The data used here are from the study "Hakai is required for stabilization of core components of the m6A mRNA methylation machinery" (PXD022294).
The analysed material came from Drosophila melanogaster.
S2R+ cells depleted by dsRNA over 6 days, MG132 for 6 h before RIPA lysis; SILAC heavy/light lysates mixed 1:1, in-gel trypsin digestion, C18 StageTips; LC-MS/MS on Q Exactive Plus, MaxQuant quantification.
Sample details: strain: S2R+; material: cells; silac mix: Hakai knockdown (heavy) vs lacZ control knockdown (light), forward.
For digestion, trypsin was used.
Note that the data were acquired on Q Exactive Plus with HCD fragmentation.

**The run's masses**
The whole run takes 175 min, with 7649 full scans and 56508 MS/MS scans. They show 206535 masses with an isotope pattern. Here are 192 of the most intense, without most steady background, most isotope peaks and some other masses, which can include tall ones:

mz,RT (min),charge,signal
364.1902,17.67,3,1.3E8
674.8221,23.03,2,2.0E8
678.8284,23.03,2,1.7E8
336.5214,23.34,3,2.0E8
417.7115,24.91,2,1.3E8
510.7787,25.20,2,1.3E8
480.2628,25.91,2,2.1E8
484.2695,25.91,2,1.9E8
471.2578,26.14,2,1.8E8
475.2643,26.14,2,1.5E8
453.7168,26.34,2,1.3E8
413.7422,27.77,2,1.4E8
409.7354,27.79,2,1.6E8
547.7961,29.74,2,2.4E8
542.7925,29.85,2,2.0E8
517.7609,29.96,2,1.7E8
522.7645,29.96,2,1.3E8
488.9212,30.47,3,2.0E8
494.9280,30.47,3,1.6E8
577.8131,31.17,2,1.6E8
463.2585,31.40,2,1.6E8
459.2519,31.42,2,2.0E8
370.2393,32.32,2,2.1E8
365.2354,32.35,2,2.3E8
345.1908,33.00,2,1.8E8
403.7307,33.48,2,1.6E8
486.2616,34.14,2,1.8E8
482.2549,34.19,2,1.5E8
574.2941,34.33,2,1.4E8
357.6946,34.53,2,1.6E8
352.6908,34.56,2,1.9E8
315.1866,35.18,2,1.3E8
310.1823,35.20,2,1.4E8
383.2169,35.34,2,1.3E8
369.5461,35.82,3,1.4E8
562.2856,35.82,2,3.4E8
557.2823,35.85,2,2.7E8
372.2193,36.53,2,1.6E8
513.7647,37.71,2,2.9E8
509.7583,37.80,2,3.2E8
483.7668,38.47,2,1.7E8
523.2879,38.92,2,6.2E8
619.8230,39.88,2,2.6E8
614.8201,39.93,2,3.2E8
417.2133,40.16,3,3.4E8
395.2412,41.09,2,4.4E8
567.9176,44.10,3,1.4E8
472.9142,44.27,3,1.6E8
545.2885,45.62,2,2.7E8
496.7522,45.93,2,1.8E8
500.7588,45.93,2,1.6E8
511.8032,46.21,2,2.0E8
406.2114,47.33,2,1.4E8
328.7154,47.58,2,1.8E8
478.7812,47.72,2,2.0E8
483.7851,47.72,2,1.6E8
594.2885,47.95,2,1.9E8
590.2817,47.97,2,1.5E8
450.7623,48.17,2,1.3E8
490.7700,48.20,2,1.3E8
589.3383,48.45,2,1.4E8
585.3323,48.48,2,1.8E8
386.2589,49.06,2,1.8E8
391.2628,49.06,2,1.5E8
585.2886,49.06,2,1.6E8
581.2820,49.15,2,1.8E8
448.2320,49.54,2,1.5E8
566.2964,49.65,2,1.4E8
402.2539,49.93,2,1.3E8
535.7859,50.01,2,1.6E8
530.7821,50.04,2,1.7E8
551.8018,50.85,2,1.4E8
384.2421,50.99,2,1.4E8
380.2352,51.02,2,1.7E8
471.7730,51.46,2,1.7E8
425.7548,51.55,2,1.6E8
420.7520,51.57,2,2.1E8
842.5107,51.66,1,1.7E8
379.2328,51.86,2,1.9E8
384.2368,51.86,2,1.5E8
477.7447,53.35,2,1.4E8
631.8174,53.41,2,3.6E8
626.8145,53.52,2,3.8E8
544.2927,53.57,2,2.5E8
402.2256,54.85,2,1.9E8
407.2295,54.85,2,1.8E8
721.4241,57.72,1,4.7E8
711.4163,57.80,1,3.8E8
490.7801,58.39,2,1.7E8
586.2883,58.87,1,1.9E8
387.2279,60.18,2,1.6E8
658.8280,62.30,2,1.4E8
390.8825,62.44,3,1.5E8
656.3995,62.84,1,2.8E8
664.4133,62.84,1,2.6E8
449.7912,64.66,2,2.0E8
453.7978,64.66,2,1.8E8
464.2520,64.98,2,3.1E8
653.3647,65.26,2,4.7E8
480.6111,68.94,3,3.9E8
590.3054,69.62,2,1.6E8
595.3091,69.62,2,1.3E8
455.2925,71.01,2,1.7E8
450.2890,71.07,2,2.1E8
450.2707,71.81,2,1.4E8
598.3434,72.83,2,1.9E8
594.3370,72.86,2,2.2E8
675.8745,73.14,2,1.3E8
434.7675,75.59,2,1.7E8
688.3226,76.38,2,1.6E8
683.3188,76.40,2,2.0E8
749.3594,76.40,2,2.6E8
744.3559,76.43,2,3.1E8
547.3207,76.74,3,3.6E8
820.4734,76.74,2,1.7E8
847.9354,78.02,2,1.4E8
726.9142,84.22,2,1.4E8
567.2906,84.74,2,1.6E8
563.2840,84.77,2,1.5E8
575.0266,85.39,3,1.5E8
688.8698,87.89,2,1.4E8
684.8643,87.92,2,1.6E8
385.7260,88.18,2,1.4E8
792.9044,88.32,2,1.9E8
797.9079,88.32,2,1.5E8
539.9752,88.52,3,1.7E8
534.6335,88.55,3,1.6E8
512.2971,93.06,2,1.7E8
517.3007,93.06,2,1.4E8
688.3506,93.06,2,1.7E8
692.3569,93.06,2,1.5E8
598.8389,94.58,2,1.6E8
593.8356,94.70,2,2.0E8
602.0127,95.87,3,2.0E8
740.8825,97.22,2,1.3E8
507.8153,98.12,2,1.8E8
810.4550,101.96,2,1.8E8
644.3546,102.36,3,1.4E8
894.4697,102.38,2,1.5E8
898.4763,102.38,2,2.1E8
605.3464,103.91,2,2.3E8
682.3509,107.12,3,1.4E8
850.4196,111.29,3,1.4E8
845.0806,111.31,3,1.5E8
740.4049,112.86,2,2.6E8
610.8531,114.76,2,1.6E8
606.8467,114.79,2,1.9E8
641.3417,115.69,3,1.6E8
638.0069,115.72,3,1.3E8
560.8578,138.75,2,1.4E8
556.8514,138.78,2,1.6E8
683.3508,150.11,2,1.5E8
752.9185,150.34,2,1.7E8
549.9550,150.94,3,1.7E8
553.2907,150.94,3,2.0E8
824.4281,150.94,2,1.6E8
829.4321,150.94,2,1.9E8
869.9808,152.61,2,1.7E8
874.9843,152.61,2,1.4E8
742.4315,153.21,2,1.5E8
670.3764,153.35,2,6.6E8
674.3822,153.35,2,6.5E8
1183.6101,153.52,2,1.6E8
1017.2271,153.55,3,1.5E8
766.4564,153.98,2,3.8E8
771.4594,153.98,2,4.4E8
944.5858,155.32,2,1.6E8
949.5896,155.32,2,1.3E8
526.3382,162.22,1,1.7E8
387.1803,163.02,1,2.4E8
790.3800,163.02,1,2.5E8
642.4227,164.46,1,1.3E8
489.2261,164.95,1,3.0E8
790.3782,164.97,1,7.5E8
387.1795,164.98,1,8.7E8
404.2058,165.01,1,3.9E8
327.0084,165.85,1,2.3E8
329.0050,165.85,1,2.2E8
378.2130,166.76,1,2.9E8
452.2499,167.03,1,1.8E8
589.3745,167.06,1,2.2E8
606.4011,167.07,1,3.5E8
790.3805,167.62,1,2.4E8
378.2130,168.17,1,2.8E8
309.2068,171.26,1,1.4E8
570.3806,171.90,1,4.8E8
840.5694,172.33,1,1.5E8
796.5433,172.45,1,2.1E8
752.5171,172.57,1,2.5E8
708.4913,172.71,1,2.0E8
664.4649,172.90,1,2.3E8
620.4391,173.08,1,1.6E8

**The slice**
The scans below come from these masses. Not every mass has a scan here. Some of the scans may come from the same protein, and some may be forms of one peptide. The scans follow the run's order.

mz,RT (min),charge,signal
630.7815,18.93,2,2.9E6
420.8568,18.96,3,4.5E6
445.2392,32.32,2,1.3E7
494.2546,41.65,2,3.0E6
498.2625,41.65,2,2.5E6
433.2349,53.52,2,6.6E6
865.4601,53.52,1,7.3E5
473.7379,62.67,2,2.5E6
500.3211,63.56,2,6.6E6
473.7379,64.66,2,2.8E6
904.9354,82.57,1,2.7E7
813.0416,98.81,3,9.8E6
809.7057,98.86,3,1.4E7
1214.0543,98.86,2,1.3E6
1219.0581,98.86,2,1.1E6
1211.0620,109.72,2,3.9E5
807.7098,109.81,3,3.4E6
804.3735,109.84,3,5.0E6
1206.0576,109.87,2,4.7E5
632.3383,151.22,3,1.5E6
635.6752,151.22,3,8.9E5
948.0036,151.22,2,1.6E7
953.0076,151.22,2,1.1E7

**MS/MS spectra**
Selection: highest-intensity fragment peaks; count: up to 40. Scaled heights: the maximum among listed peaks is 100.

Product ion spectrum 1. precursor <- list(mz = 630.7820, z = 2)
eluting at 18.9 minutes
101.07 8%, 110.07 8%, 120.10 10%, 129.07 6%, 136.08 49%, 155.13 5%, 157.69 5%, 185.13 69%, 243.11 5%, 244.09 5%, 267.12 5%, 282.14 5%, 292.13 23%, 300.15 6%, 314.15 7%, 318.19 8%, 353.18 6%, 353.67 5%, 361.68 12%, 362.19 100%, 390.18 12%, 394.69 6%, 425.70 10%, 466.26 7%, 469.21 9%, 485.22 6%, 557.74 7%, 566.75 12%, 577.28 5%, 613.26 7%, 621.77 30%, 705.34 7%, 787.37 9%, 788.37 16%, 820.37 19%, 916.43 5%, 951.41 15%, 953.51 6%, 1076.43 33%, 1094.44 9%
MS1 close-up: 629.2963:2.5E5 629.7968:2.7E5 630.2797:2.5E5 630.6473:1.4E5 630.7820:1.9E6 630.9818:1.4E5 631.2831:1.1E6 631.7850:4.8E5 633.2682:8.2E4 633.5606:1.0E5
Ion assignments: 101.07 is a2; 129.07 is b2; 136.08 is Imm-Y; 185.13 is y1; 244.09 is int. DQ; 282.14 is y2-H2O; 292.13 is b3; 300.15 is y2; 353.18 is y5-H2O^2; 353.67 is y5-NH3^2; 362.19 is y5^2; 466.26 is y3; 485.22 is y7^2; 566.75 is y8^2; 621.77 is precursor-H2O^2; 1076.43 is b9
Peptide call: GAYMDQER(+10)DR(+10)
Chance of being right: 0.99
Alternative assignments: none in contention

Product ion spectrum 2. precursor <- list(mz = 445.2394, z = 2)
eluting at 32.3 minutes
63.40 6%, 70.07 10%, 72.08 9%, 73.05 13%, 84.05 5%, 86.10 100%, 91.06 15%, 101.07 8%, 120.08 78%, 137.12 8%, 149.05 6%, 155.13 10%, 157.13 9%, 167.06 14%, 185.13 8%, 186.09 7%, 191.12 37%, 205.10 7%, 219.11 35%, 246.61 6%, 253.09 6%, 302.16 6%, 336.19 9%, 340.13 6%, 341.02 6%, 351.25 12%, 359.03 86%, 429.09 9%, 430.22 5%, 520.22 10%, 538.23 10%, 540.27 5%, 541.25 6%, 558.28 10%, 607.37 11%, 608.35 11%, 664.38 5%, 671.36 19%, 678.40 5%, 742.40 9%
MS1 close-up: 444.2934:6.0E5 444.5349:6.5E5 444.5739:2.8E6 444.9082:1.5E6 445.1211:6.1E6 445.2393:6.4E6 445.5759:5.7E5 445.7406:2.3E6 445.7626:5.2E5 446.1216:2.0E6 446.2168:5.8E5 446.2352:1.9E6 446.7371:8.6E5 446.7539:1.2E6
Ion assignments: 84.05 is Imm-Q-NH3; 86.10 is Imm-L/I; 101.07 is Imm-Q; 120.08 is Imm-F; 137.12 is y1-H2O; 155.13 is y1; 157.13 is int. AI-CO; 185.13 is int. AI; 191.12 is a2; 219.11 is b2; 302.16 is y2; 336.19 is y5^2; 430.22 is y3; 540.27 is y4-H2O; 541.25 is y4-NH3; 558.28 is y4; 607.37 is y5-CH4SO; 671.36 is y5; 678.40 is y6-CH4SO; 742.40 is y6
Peptide call: FAIQQM(ox)K(+8)
Chance of being right: 0.99
Alternative assignments: none in contention

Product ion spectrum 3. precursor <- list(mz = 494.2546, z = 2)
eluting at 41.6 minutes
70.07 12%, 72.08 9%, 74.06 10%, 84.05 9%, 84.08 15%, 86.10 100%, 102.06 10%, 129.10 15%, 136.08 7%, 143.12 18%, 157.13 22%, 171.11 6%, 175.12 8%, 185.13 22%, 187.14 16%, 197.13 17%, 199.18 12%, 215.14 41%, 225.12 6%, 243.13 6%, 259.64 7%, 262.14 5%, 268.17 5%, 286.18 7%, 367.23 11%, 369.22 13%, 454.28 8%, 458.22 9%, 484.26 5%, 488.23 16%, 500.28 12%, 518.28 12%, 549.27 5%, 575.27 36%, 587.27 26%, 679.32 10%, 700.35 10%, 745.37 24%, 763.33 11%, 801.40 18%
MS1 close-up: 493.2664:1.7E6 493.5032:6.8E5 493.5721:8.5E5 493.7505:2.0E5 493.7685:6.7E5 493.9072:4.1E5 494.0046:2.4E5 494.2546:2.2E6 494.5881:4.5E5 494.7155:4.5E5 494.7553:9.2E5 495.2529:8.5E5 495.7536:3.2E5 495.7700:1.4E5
Ion assignments: 70.07 is Imm-P; 84.05 is Imm-E-H2O; 84.08 is Imm-K-NH3; 86.10 is Imm-L/I; 102.06 is a1; 129.10 is y1-H2O; 143.12 is int. IG-CO; 171.11 is int. IG; 215.14 is a2; 225.12 is b2-H2O; 243.13 is b2; 262.14 is y2; 488.23 is y4; 575.27 is y5; 745.37 is y7
Peptide call: EIGISPEDK
Chance of being right: 0.98
Alternative assignments: none in contention

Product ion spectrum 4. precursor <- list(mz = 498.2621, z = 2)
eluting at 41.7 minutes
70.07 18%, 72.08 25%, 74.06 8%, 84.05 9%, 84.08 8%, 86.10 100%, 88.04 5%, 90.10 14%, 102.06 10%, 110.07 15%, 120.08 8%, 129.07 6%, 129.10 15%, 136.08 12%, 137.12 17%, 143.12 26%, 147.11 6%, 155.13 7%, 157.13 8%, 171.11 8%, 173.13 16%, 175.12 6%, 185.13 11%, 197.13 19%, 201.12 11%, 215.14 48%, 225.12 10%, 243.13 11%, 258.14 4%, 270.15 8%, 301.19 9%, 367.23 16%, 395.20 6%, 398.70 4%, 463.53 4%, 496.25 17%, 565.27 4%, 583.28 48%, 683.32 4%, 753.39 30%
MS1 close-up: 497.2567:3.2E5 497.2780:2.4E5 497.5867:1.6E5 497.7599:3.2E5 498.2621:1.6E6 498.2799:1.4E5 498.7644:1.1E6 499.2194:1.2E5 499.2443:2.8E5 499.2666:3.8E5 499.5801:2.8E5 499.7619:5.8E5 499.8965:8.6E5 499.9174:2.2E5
Relative to scan 3, this peptide measures about 8.01 Da heavier. The peaks in common include scan 3's b2. Shifted by that mass: scan 3's y2 to 270.15, y4 to 496.25, y5 to 583.28, y7 to 753.39.
Ion assignments: 70.07 is Imm-P; 84.05 is Imm-E-H2O; 86.10 is Imm-L/I; 88.04 is Imm-D; 102.06 is a1; 137.12 is y1-H2O; 143.12 is int. IG-CO; 155.13 is y1; 171.11 is int. IG; 173.13 is int. IS-CO; 201.12 is int. IS; 215.14 is a2; 225.12 is b2-H2O; 243.13 is b2; 258.14 is int. GIS; 270.15 is y2; 496.25 is y4; 565.27 is y5-H2O; 583.28 is y5; 753.39 is y7
Peptide call: EIGISPEDK(+8)
Chance of being right: 0.99
Alternative assignments: none in contention

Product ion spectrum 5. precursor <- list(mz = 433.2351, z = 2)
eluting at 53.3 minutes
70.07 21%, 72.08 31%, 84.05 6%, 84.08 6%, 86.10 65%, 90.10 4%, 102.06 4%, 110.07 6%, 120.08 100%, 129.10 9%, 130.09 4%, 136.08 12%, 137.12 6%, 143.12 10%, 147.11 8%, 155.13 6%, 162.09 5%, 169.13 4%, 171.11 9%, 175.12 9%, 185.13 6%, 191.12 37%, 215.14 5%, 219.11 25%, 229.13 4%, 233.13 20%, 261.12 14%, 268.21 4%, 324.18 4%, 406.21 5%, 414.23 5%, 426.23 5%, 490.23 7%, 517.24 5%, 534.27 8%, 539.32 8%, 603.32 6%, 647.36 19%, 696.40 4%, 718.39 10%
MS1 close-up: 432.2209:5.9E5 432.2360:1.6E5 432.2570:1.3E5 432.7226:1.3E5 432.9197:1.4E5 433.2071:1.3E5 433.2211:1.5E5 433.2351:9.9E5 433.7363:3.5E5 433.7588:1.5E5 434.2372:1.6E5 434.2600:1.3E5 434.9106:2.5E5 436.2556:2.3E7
Relative to scan 2, the neutral mass is about 24.01 Da lighter. Shared peaks include scan 2's b2. Shifted by that mass, divided by the ion's charge: scan 2's y3 to 406.21, y4 to 534.27, y5 to 647.36, y5^2 to 324.18, y6 to 718.39.
Ion assignments: 84.05 is Imm-Q-NH3; 84.08 is Imm-K-NH3; 86.10 is Imm-L/I; 120.08 is Imm-F; 129.10 is y1-H2O; 130.09 is y1-NH3; 147.11 is y1; 185.13 is int. AI; 191.12 is a2; 219.11 is b2; 261.12 is y2-NH3; 324.18 is y5^2; 406.21 is y3; 517.24 is y4-NH3; 534.27 is y4; 647.36 is y5; 718.39 is y6
Peptide call: FAIQQMK
Chance of being right: 0.99
Alternative assignments: none in contention

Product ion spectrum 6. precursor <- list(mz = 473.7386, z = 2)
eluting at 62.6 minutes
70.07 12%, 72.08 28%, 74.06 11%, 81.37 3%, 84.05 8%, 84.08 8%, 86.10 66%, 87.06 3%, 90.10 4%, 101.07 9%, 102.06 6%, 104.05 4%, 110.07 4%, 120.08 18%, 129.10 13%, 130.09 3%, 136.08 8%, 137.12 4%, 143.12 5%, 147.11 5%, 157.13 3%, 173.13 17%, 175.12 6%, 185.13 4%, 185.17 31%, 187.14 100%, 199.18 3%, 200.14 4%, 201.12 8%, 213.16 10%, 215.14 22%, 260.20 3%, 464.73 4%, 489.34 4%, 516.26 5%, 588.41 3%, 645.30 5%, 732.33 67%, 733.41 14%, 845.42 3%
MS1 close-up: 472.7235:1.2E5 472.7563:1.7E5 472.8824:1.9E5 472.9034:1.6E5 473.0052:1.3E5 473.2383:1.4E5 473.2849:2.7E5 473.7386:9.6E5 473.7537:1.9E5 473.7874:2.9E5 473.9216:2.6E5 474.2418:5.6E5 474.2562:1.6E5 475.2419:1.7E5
Ion assignments: 74.06 is a1; 84.05 is Imm-E-H2O; 86.10 is Imm-L/I; 102.06 is Imm-E; 173.13 is int. LS-CO; 175.12 is y1; 187.14 is a2; 201.12 is int. LS; 215.14 is b2; 464.73 is precursor-H2O^2; 516.26 is y3; 645.30 is y4; 732.33 is y5; 845.42 is y6
Peptide call: TLSEC(nem)LR
Chance of being right: 0.99
Alternative assignments: none in contention

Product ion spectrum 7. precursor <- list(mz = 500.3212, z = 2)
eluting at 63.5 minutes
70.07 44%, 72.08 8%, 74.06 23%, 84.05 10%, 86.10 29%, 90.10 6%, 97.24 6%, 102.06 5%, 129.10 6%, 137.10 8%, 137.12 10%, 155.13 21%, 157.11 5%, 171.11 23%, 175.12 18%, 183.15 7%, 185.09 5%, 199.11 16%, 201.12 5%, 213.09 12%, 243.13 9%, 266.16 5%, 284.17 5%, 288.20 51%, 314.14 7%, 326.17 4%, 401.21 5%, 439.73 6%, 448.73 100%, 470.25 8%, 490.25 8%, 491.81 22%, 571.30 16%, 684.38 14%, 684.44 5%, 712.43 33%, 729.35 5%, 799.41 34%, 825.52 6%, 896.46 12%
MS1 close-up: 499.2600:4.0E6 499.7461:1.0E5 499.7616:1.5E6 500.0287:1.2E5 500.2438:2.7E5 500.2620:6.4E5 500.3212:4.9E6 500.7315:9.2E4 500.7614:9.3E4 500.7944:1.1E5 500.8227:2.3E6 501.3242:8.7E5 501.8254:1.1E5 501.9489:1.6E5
Ion assignments: no assignments
Peptide call: unknown

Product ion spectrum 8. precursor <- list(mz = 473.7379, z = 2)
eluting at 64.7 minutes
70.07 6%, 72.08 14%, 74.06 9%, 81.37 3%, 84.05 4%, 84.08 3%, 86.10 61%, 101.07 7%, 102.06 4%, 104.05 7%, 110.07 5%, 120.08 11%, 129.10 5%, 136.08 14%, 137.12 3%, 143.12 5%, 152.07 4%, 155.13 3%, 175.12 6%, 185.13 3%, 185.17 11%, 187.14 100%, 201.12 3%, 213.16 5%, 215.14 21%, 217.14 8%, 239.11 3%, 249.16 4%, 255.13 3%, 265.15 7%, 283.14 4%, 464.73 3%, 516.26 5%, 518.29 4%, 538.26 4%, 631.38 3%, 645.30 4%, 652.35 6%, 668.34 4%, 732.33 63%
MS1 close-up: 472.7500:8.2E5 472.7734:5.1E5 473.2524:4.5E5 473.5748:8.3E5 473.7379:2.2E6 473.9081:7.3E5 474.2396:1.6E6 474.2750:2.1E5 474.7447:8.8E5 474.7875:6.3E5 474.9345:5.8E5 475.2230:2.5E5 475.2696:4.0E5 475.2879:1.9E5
Same precursor as scan 6, but 2 min later. Shared peaks include scan 6's b2, y1, y3, y4 and y5.
Ion assignments: 74.06 is a1; 84.05 is Imm-E-H2O; 86.10 is Imm-L/I; 102.06 is Imm-E; 175.12 is y1; 187.14 is a2; 201.12 is int. LS; 215.14 is b2; 464.73 is precursor-H2O^2; 516.26 is y3; 645.30 is y4; 732.33 is y5
Peptide call: TLSEC(nem)LR
Chance of being right: 0.95
Alternative assignments: none in contention

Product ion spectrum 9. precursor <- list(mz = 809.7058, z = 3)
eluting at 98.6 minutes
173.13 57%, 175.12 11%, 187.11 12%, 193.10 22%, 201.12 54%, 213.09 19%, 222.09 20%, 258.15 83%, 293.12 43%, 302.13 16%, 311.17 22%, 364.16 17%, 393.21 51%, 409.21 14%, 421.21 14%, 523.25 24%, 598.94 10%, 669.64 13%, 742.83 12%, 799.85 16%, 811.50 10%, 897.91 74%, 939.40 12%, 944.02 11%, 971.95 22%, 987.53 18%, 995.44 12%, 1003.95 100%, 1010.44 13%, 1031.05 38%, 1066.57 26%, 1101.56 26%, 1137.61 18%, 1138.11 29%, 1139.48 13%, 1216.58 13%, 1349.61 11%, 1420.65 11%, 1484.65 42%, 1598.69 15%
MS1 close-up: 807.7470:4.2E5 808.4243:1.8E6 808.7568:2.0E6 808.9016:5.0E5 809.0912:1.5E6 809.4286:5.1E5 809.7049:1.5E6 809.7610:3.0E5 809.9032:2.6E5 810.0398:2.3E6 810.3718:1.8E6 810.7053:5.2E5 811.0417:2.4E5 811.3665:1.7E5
Ion assignments: 173.13 is a2; 175.12 is y1; 201.12 is b2; 213.09 is int. PD; 258.15 is b3; 302.13 is int. EAT; 311.17 is int. PVN; 393.21 is a4; 409.21 is int. PDPV; 421.21 is b4; 523.25 is int. PDPVN; 742.83 is y12^2; 799.85 is y13^2; 897.91 is y15^2; 939.40 is y7; 971.95 is y17-CH4SO^2; 995.44 is y17-NH3^2; 1003.95 is y17^2; 1010.44 is y8; 1139.48 is y9; 1420.65 is y12-CH4SO; 1484.65 is y12; 1598.69 is y13
Peptide call: SLGYPDPVNPTFEATTDM(ox)YHR
Chance of being right: 0.99
Alternative assignments: none in contention

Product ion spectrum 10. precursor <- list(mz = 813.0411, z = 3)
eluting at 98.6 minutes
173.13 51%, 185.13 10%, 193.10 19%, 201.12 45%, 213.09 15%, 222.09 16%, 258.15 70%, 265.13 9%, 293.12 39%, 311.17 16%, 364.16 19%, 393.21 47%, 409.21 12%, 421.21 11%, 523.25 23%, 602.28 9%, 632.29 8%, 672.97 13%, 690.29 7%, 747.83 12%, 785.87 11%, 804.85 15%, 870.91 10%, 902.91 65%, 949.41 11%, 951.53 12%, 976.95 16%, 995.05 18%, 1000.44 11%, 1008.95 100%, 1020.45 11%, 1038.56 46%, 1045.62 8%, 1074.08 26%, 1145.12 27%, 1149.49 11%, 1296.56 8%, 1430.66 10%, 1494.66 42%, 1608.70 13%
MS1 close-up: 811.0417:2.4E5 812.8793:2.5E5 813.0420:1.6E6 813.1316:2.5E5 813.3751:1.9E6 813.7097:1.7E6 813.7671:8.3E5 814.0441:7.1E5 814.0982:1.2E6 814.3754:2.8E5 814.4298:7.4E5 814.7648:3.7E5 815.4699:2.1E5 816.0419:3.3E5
Against scan 9, this peptide measures about 10.01 Da heavier. The peaks in common include scan 9's b2, b3 and b4. Moved by the same mass: that scan's y1 to 185.13, y7 to 949.41, y8 to 1020.45, y9 to 1149.49, y12 to 1494.66.
Ion assignments: 173.13 is a2; 185.13 is y1; 201.12 is b2; 213.09 is int. PD; 258.15 is b3; 311.17 is int. PVN; 393.21 is a4; 409.21 is int. PDPV; 421.21 is b4; 523.25 is int. PDPVN; 632.29 is y4; 747.83 is y12^2; 804.85 is y13^2; 870.91 is y15-CH4SO^2; 902.91 is y15^2; 949.41 is y7; 976.95 is y17-CH4SO^2; 1000.44 is y17-NH3^2; 1008.95 is y17^2; 1020.45 is y8; 1149.49 is y9; 1296.56 is y10; 1430.66 is y12-CH4SO; 1494.66 is y12; 1608.70 is y13
Peptide call: SLGYPDPVNPTFEATTDM(ox)YHR(+10)
Chance of being right: 0.99
Alternative assignments: none in contention

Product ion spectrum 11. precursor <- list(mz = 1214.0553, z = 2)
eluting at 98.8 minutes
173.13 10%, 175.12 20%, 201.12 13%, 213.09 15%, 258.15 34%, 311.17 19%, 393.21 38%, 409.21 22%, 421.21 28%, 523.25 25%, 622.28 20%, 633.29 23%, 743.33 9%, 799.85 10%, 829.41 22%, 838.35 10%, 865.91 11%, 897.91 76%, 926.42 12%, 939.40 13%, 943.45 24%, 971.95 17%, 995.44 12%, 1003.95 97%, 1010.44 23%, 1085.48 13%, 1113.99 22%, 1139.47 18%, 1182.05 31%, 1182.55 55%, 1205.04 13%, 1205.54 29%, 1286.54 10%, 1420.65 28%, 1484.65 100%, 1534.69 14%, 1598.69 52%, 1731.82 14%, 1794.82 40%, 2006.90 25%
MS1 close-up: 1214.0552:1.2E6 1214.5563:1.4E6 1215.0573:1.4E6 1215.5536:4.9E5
The same neutral mass as scan 9, in a different charge state and at about the same time. Recurring here: scan 9's y7, y8, y9, y12, y13, y13^2, y15^2 and y17^2.
Ion assignments: 173.13 is a2; 175.12 is y1; 201.12 is b2; 213.09 is int. PD; 258.15 is b3; 311.17 is int. PVN; 393.21 is a4; 409.21 is int. PDPV; 421.21 is b4; 523.25 is int. PDPVN; 622.28 is y4; 633.29 is b6; 799.85 is y13^2; 829.41 is b8; 838.35 is y6; 865.91 is y15-CH4SO^2; 897.91 is y15^2; 926.42 is b9-NH3; 939.40 is y7; 943.45 is b9; 971.95 is y17-CH4SO^2; 995.44 is y17-NH3^2; 1003.95 is y17^2; 1010.44 is y8; 1085.48 is y18^2; 1113.99 is y19^2; 1139.47 is y9; 1182.05 is precursor-CH4SO^2; 1182.55 is precursor-CH4SO^2 iso1; 1205.04 is precursor-H2O^2; 1205.54 is precursor-NH3^2; 1286.54 is y10; 1420.65 is y12-CH4SO; 1484.65 is y12; 1534.69 is y13-CH4SO; 1598.69 is y13; 1794.82 is y15; 2006.90 is y17
Peptide call: SLGYPDPVNPTFEATTDM(ox)YHR
Chance of being right: 0.99
Alternative assignments: none in contention

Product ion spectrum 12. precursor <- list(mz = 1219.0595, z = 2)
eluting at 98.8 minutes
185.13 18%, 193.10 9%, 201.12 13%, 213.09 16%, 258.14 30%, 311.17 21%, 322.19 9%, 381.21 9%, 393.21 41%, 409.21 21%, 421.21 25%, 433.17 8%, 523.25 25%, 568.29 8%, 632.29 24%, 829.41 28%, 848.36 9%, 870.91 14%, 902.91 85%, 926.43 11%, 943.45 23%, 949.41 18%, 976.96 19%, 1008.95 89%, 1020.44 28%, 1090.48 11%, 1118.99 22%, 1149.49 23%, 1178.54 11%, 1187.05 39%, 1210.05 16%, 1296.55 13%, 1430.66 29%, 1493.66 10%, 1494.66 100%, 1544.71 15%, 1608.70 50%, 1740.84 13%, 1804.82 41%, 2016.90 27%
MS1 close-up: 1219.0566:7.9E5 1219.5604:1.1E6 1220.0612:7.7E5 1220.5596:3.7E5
Same neutral mass as scan 10, in a different charge state and at about the same time. The peaks in common include scan 10's y7, y8, y9, y10, y12, y13, y15^2 and y17^2.
Ion assignments: 185.13 is y1; 201.12 is b2; 213.09 is int. PD; 258.14 is b3; 311.17 is int. PVN; 322.19 is y2; 393.21 is a4; 409.21 is int. PDPV; 421.21 is b4; 433.17 is int. GYPD; 523.25 is int. PDPVN; 568.29 is y4-CH4SO; 632.29 is y4; 829.41 is b8; 848.36 is y6; 870.91 is y15-CH4SO^2; 902.91 is y15^2; 926.43 is b9-NH3; 943.45 is b9; 949.41 is y7; 976.96 is y17-CH4SO^2; 1008.95 is y17^2; 1020.44 is y8; 1090.48 is y18^2; 1118.99 is y19^2; 1149.49 is y9; 1187.05 is precursor-CH4SO^2; 1210.05 is precursor-H2O^2; 1296.55 is y10; 1430.66 is y12-CH4SO; 1494.66 is y12; 1544.71 is y13-CH4SO; 1608.70 is y13; 1804.82 is y15; 2016.90 is y17
Peptide call: SLGYPDPVNPTFEATTDM(ox)YHR(+10)
Chance of being right: 0.99
Alternative assignments: none in contention

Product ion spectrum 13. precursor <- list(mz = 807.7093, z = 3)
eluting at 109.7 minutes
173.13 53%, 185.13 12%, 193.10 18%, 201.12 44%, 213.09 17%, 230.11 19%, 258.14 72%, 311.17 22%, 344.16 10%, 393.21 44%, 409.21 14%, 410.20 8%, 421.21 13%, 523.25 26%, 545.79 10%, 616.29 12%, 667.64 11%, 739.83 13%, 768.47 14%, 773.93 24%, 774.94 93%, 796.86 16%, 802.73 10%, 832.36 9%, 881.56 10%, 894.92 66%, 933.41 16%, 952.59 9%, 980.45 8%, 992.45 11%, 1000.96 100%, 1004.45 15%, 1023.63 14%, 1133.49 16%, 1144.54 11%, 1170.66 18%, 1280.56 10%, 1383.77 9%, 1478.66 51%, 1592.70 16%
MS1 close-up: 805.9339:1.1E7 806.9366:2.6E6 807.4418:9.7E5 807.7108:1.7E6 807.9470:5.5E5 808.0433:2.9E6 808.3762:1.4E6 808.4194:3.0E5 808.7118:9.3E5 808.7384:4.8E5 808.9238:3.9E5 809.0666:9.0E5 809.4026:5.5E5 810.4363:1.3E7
Compared with scan 10, the neutral mass is about 16.00 Da lighter. The peaks in common include that scan's b2, b3, b4 and y1. Shifted by that mass: scan 10's y4 to 616.29, y7 to 933.41, y8 to 1004.45, y9 to 1133.49, y10 to 1280.56.
Ion assignments: 173.13 is a2; 185.13 is y1; 201.12 is b2; 213.09 is int. PD; 258.14 is b3; 311.17 is int. PVN; 393.21 is a4; 409.21 is int. PDPV; 421.21 is b4; 523.25 is int. PDPVN; 616.29 is y4; 739.83 is y12^2; 796.86 is y13^2; 832.36 is y6; 894.92 is y15^2; 933.41 is y7; 992.45 is y17-NH3^2; 1000.96 is y17^2; 1004.45 is y8; 1133.49 is y9; 1280.56 is y10; 1478.66 is y12; 1592.70 is y13
Peptide call: SLGYPDPVNPTFEATTDMYHR(+10)
Chance of being right: 0.99
Alternative assignments: none in contention

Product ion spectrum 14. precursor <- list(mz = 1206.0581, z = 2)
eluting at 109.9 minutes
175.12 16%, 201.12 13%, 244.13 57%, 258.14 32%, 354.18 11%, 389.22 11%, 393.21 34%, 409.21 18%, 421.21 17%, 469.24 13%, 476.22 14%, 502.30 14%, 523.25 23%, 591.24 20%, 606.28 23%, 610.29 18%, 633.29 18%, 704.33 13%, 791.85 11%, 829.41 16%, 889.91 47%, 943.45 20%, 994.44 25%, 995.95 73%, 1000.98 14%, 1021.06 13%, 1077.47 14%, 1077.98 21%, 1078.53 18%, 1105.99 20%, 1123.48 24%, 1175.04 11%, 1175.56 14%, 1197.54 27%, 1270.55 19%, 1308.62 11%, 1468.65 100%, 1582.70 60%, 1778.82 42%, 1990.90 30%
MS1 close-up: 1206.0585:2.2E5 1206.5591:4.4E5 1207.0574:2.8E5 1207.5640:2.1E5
Relative to scan 13, this peptide measures about 10.00 Da lighter. The peaks in common include scan 13's b2, b3 and b4. Moved by the same mass: scan 13's y1 to 175.12, y4 to 606.28, y8 to 994.44, y9 to 1123.48, y10 to 1270.55.
Ion assignments: 175.12 is y1; 201.12 is b2; 258.14 is b3; 393.21 is a4; 409.21 is int. PDPV; 421.21 is b4; 523.25 is int. PDPVN; 606.28 is y4; 633.29 is b6; 791.85 is y13^2; 829.41 is b8; 889.91 is y15^2; 943.45 is b9; 994.44 is y8; 995.95 is y17^2; 1077.47 is y18^2; 1077.98 is y18^2 iso1; 1105.99 is y19^2; 1123.48 is y9; 1197.54 is precursor-NH3^2; 1270.55 is y10; 1468.65 is y12; 1582.70 is y13; 1778.82 is y15; 1990.90 is y17
Peptide call: SLGYPDPVNPTFEATTDMYHR
Chance of being right: 0.99
Alternative assignments: none in contention

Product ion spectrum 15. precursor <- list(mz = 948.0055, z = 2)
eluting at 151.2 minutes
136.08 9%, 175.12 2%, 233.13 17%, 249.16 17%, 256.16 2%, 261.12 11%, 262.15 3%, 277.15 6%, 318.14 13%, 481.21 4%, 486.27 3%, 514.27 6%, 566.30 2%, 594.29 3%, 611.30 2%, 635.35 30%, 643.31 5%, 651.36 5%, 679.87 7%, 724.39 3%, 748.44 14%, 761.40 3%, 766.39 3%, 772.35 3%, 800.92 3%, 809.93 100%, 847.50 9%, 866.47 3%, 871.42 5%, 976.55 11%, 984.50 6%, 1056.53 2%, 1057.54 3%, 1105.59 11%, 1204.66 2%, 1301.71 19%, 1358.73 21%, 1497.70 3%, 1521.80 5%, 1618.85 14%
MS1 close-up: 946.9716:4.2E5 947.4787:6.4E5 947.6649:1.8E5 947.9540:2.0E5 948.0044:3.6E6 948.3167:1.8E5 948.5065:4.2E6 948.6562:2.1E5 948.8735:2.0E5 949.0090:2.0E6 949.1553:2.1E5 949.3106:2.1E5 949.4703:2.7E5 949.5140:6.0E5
Ion assignments: 136.08 is Imm-Y; 175.12 is y1; 233.13 is int. PY-CO; 249.16 is a2; 261.12 is int. PY; 262.15 is y2; 277.15 is b2; 318.14 is int. PYG; 514.27 is int. PYGPV; 566.30 is a5; 594.29 is b5; 635.35 is y5; 643.31 is int. PYGPVE; 651.36 is y11^2; 679.87 is y12^2; 748.44 is y6; 761.40 is y13^2; 800.92 is y14-H2O^2; 809.93 is y14^2; 847.50 is y7; 866.47 is y15^2; 976.55 is y8; 1105.59 is y9; 1204.66 is y10; 1301.71 is y11; 1358.73 is y12; 1521.80 is y13; 1618.85 is y14
Peptide call: YIPYGPVEEVLPYLSR
Chance of being right: 0.99
Alternative assignments: none in contention

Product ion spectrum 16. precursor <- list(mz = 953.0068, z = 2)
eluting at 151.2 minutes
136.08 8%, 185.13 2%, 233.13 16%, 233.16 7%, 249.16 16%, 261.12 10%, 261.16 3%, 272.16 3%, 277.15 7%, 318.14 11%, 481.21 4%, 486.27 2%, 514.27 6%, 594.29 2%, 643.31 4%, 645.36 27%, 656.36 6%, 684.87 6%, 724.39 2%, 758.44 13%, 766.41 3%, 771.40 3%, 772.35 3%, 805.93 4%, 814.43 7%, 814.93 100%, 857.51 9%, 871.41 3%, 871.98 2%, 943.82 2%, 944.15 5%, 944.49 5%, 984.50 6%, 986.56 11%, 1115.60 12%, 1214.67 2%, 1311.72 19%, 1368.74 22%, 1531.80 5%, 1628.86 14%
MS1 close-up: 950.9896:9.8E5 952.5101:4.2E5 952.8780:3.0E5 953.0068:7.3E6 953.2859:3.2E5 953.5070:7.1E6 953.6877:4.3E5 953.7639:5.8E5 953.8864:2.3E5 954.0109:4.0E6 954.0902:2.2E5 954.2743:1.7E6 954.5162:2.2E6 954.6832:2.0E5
Against scan 15, the neutral mass is about 10.00 Da heavier. Shared peaks include that scan's b2 and b5. Shifted by that mass: scan 15's y1 to 185.13, y2 to 272.16, y5 to 645.36, y6 to 758.44, y7 to 857.51.
Ion assignments: 136.08 is Imm-Y; 185.13 is y1; 233.13 is int. PY-CO; 249.16 is a2; 261.12 is int. PY; 272.16 is y2; 277.15 is b2; 318.14 is int. PYG; 514.27 is int. PYGPV; 594.29 is b5; 643.31 is int. PYGPVE; 645.36 is y5; 656.36 is y11^2; 684.87 is y12^2; 758.44 is y6; 766.41 is y13^2; 805.93 is y14-H2O^2; 814.93 is y14^2; 857.51 is y7; 944.49 is precursor-NH3^2; 986.56 is y8; 1115.60 is y9; 1214.67 is y10; 1311.72 is y11; 1368.74 is y12; 1531.80 is y13; 1628.86 is y14
Peptide call: YIPYGPVEEVLPYLSR(+10)
Chance of being right: 0.99
Alternative assignments: none in contention

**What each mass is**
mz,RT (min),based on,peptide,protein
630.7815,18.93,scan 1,GAYMDQER(+10)DR(+10),slgA
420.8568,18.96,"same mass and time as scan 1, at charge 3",GAYMDQER(+10)DR(+10),slgA
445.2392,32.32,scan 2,FAIQQM(ox)K(+8),slgA
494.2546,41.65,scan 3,EIGISPEDK,slgA
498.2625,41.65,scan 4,EIGISPEDK(+8),slgA
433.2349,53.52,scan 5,FAIQQMK,slgA
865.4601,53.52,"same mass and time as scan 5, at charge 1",FAIQQMK,slgA
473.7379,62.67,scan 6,TLSEC(nem)LR,slgA
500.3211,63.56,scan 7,unassigned,-
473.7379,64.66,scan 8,TLSEC(nem)LR,slgA
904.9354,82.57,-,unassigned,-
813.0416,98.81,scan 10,SLGYPDPVNPTFEATTDM(ox)YHR(+10),slgA
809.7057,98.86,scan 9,SLGYPDPVNPTFEATTDM(ox)YHR,slgA
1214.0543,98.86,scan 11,SLGYPDPVNPTFEATTDM(ox)YHR,slgA
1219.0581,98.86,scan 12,SLGYPDPVNPTFEATTDM(ox)YHR(+10),slgA
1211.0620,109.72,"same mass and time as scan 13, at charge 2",SLGYPDPVNPTFEATTDMYHR(+10),slgA
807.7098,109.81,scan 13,SLGYPDPVNPTFEATTDMYHR(+10),slgA
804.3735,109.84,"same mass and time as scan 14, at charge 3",SLGYPDPVNPTFEATTDMYHR,slgA
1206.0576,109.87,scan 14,SLGYPDPVNPTFEATTDMYHR,slgA
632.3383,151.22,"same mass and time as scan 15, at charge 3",YIPYGPVEEVLPYLSR,slgA
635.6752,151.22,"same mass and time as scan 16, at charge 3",YIPYGPVEEVLPYLSR(+10),slgA
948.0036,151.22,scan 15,YIPYGPVEEVLPYLSR,slgA
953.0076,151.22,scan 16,YIPYGPVEEVLPYLSR(+10),slgA

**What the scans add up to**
- Scans 1, 2, 3, 4, 5, 6, 8, 9, 10, 11, 12, 13, 14, 15 and 16: 6 peptides of Proline dehydrogenase 1, mitochondrial (slgA, Q04499). These scans cover residues 512-521, 524-551, 580-595 and 623-638 of its 681 residues.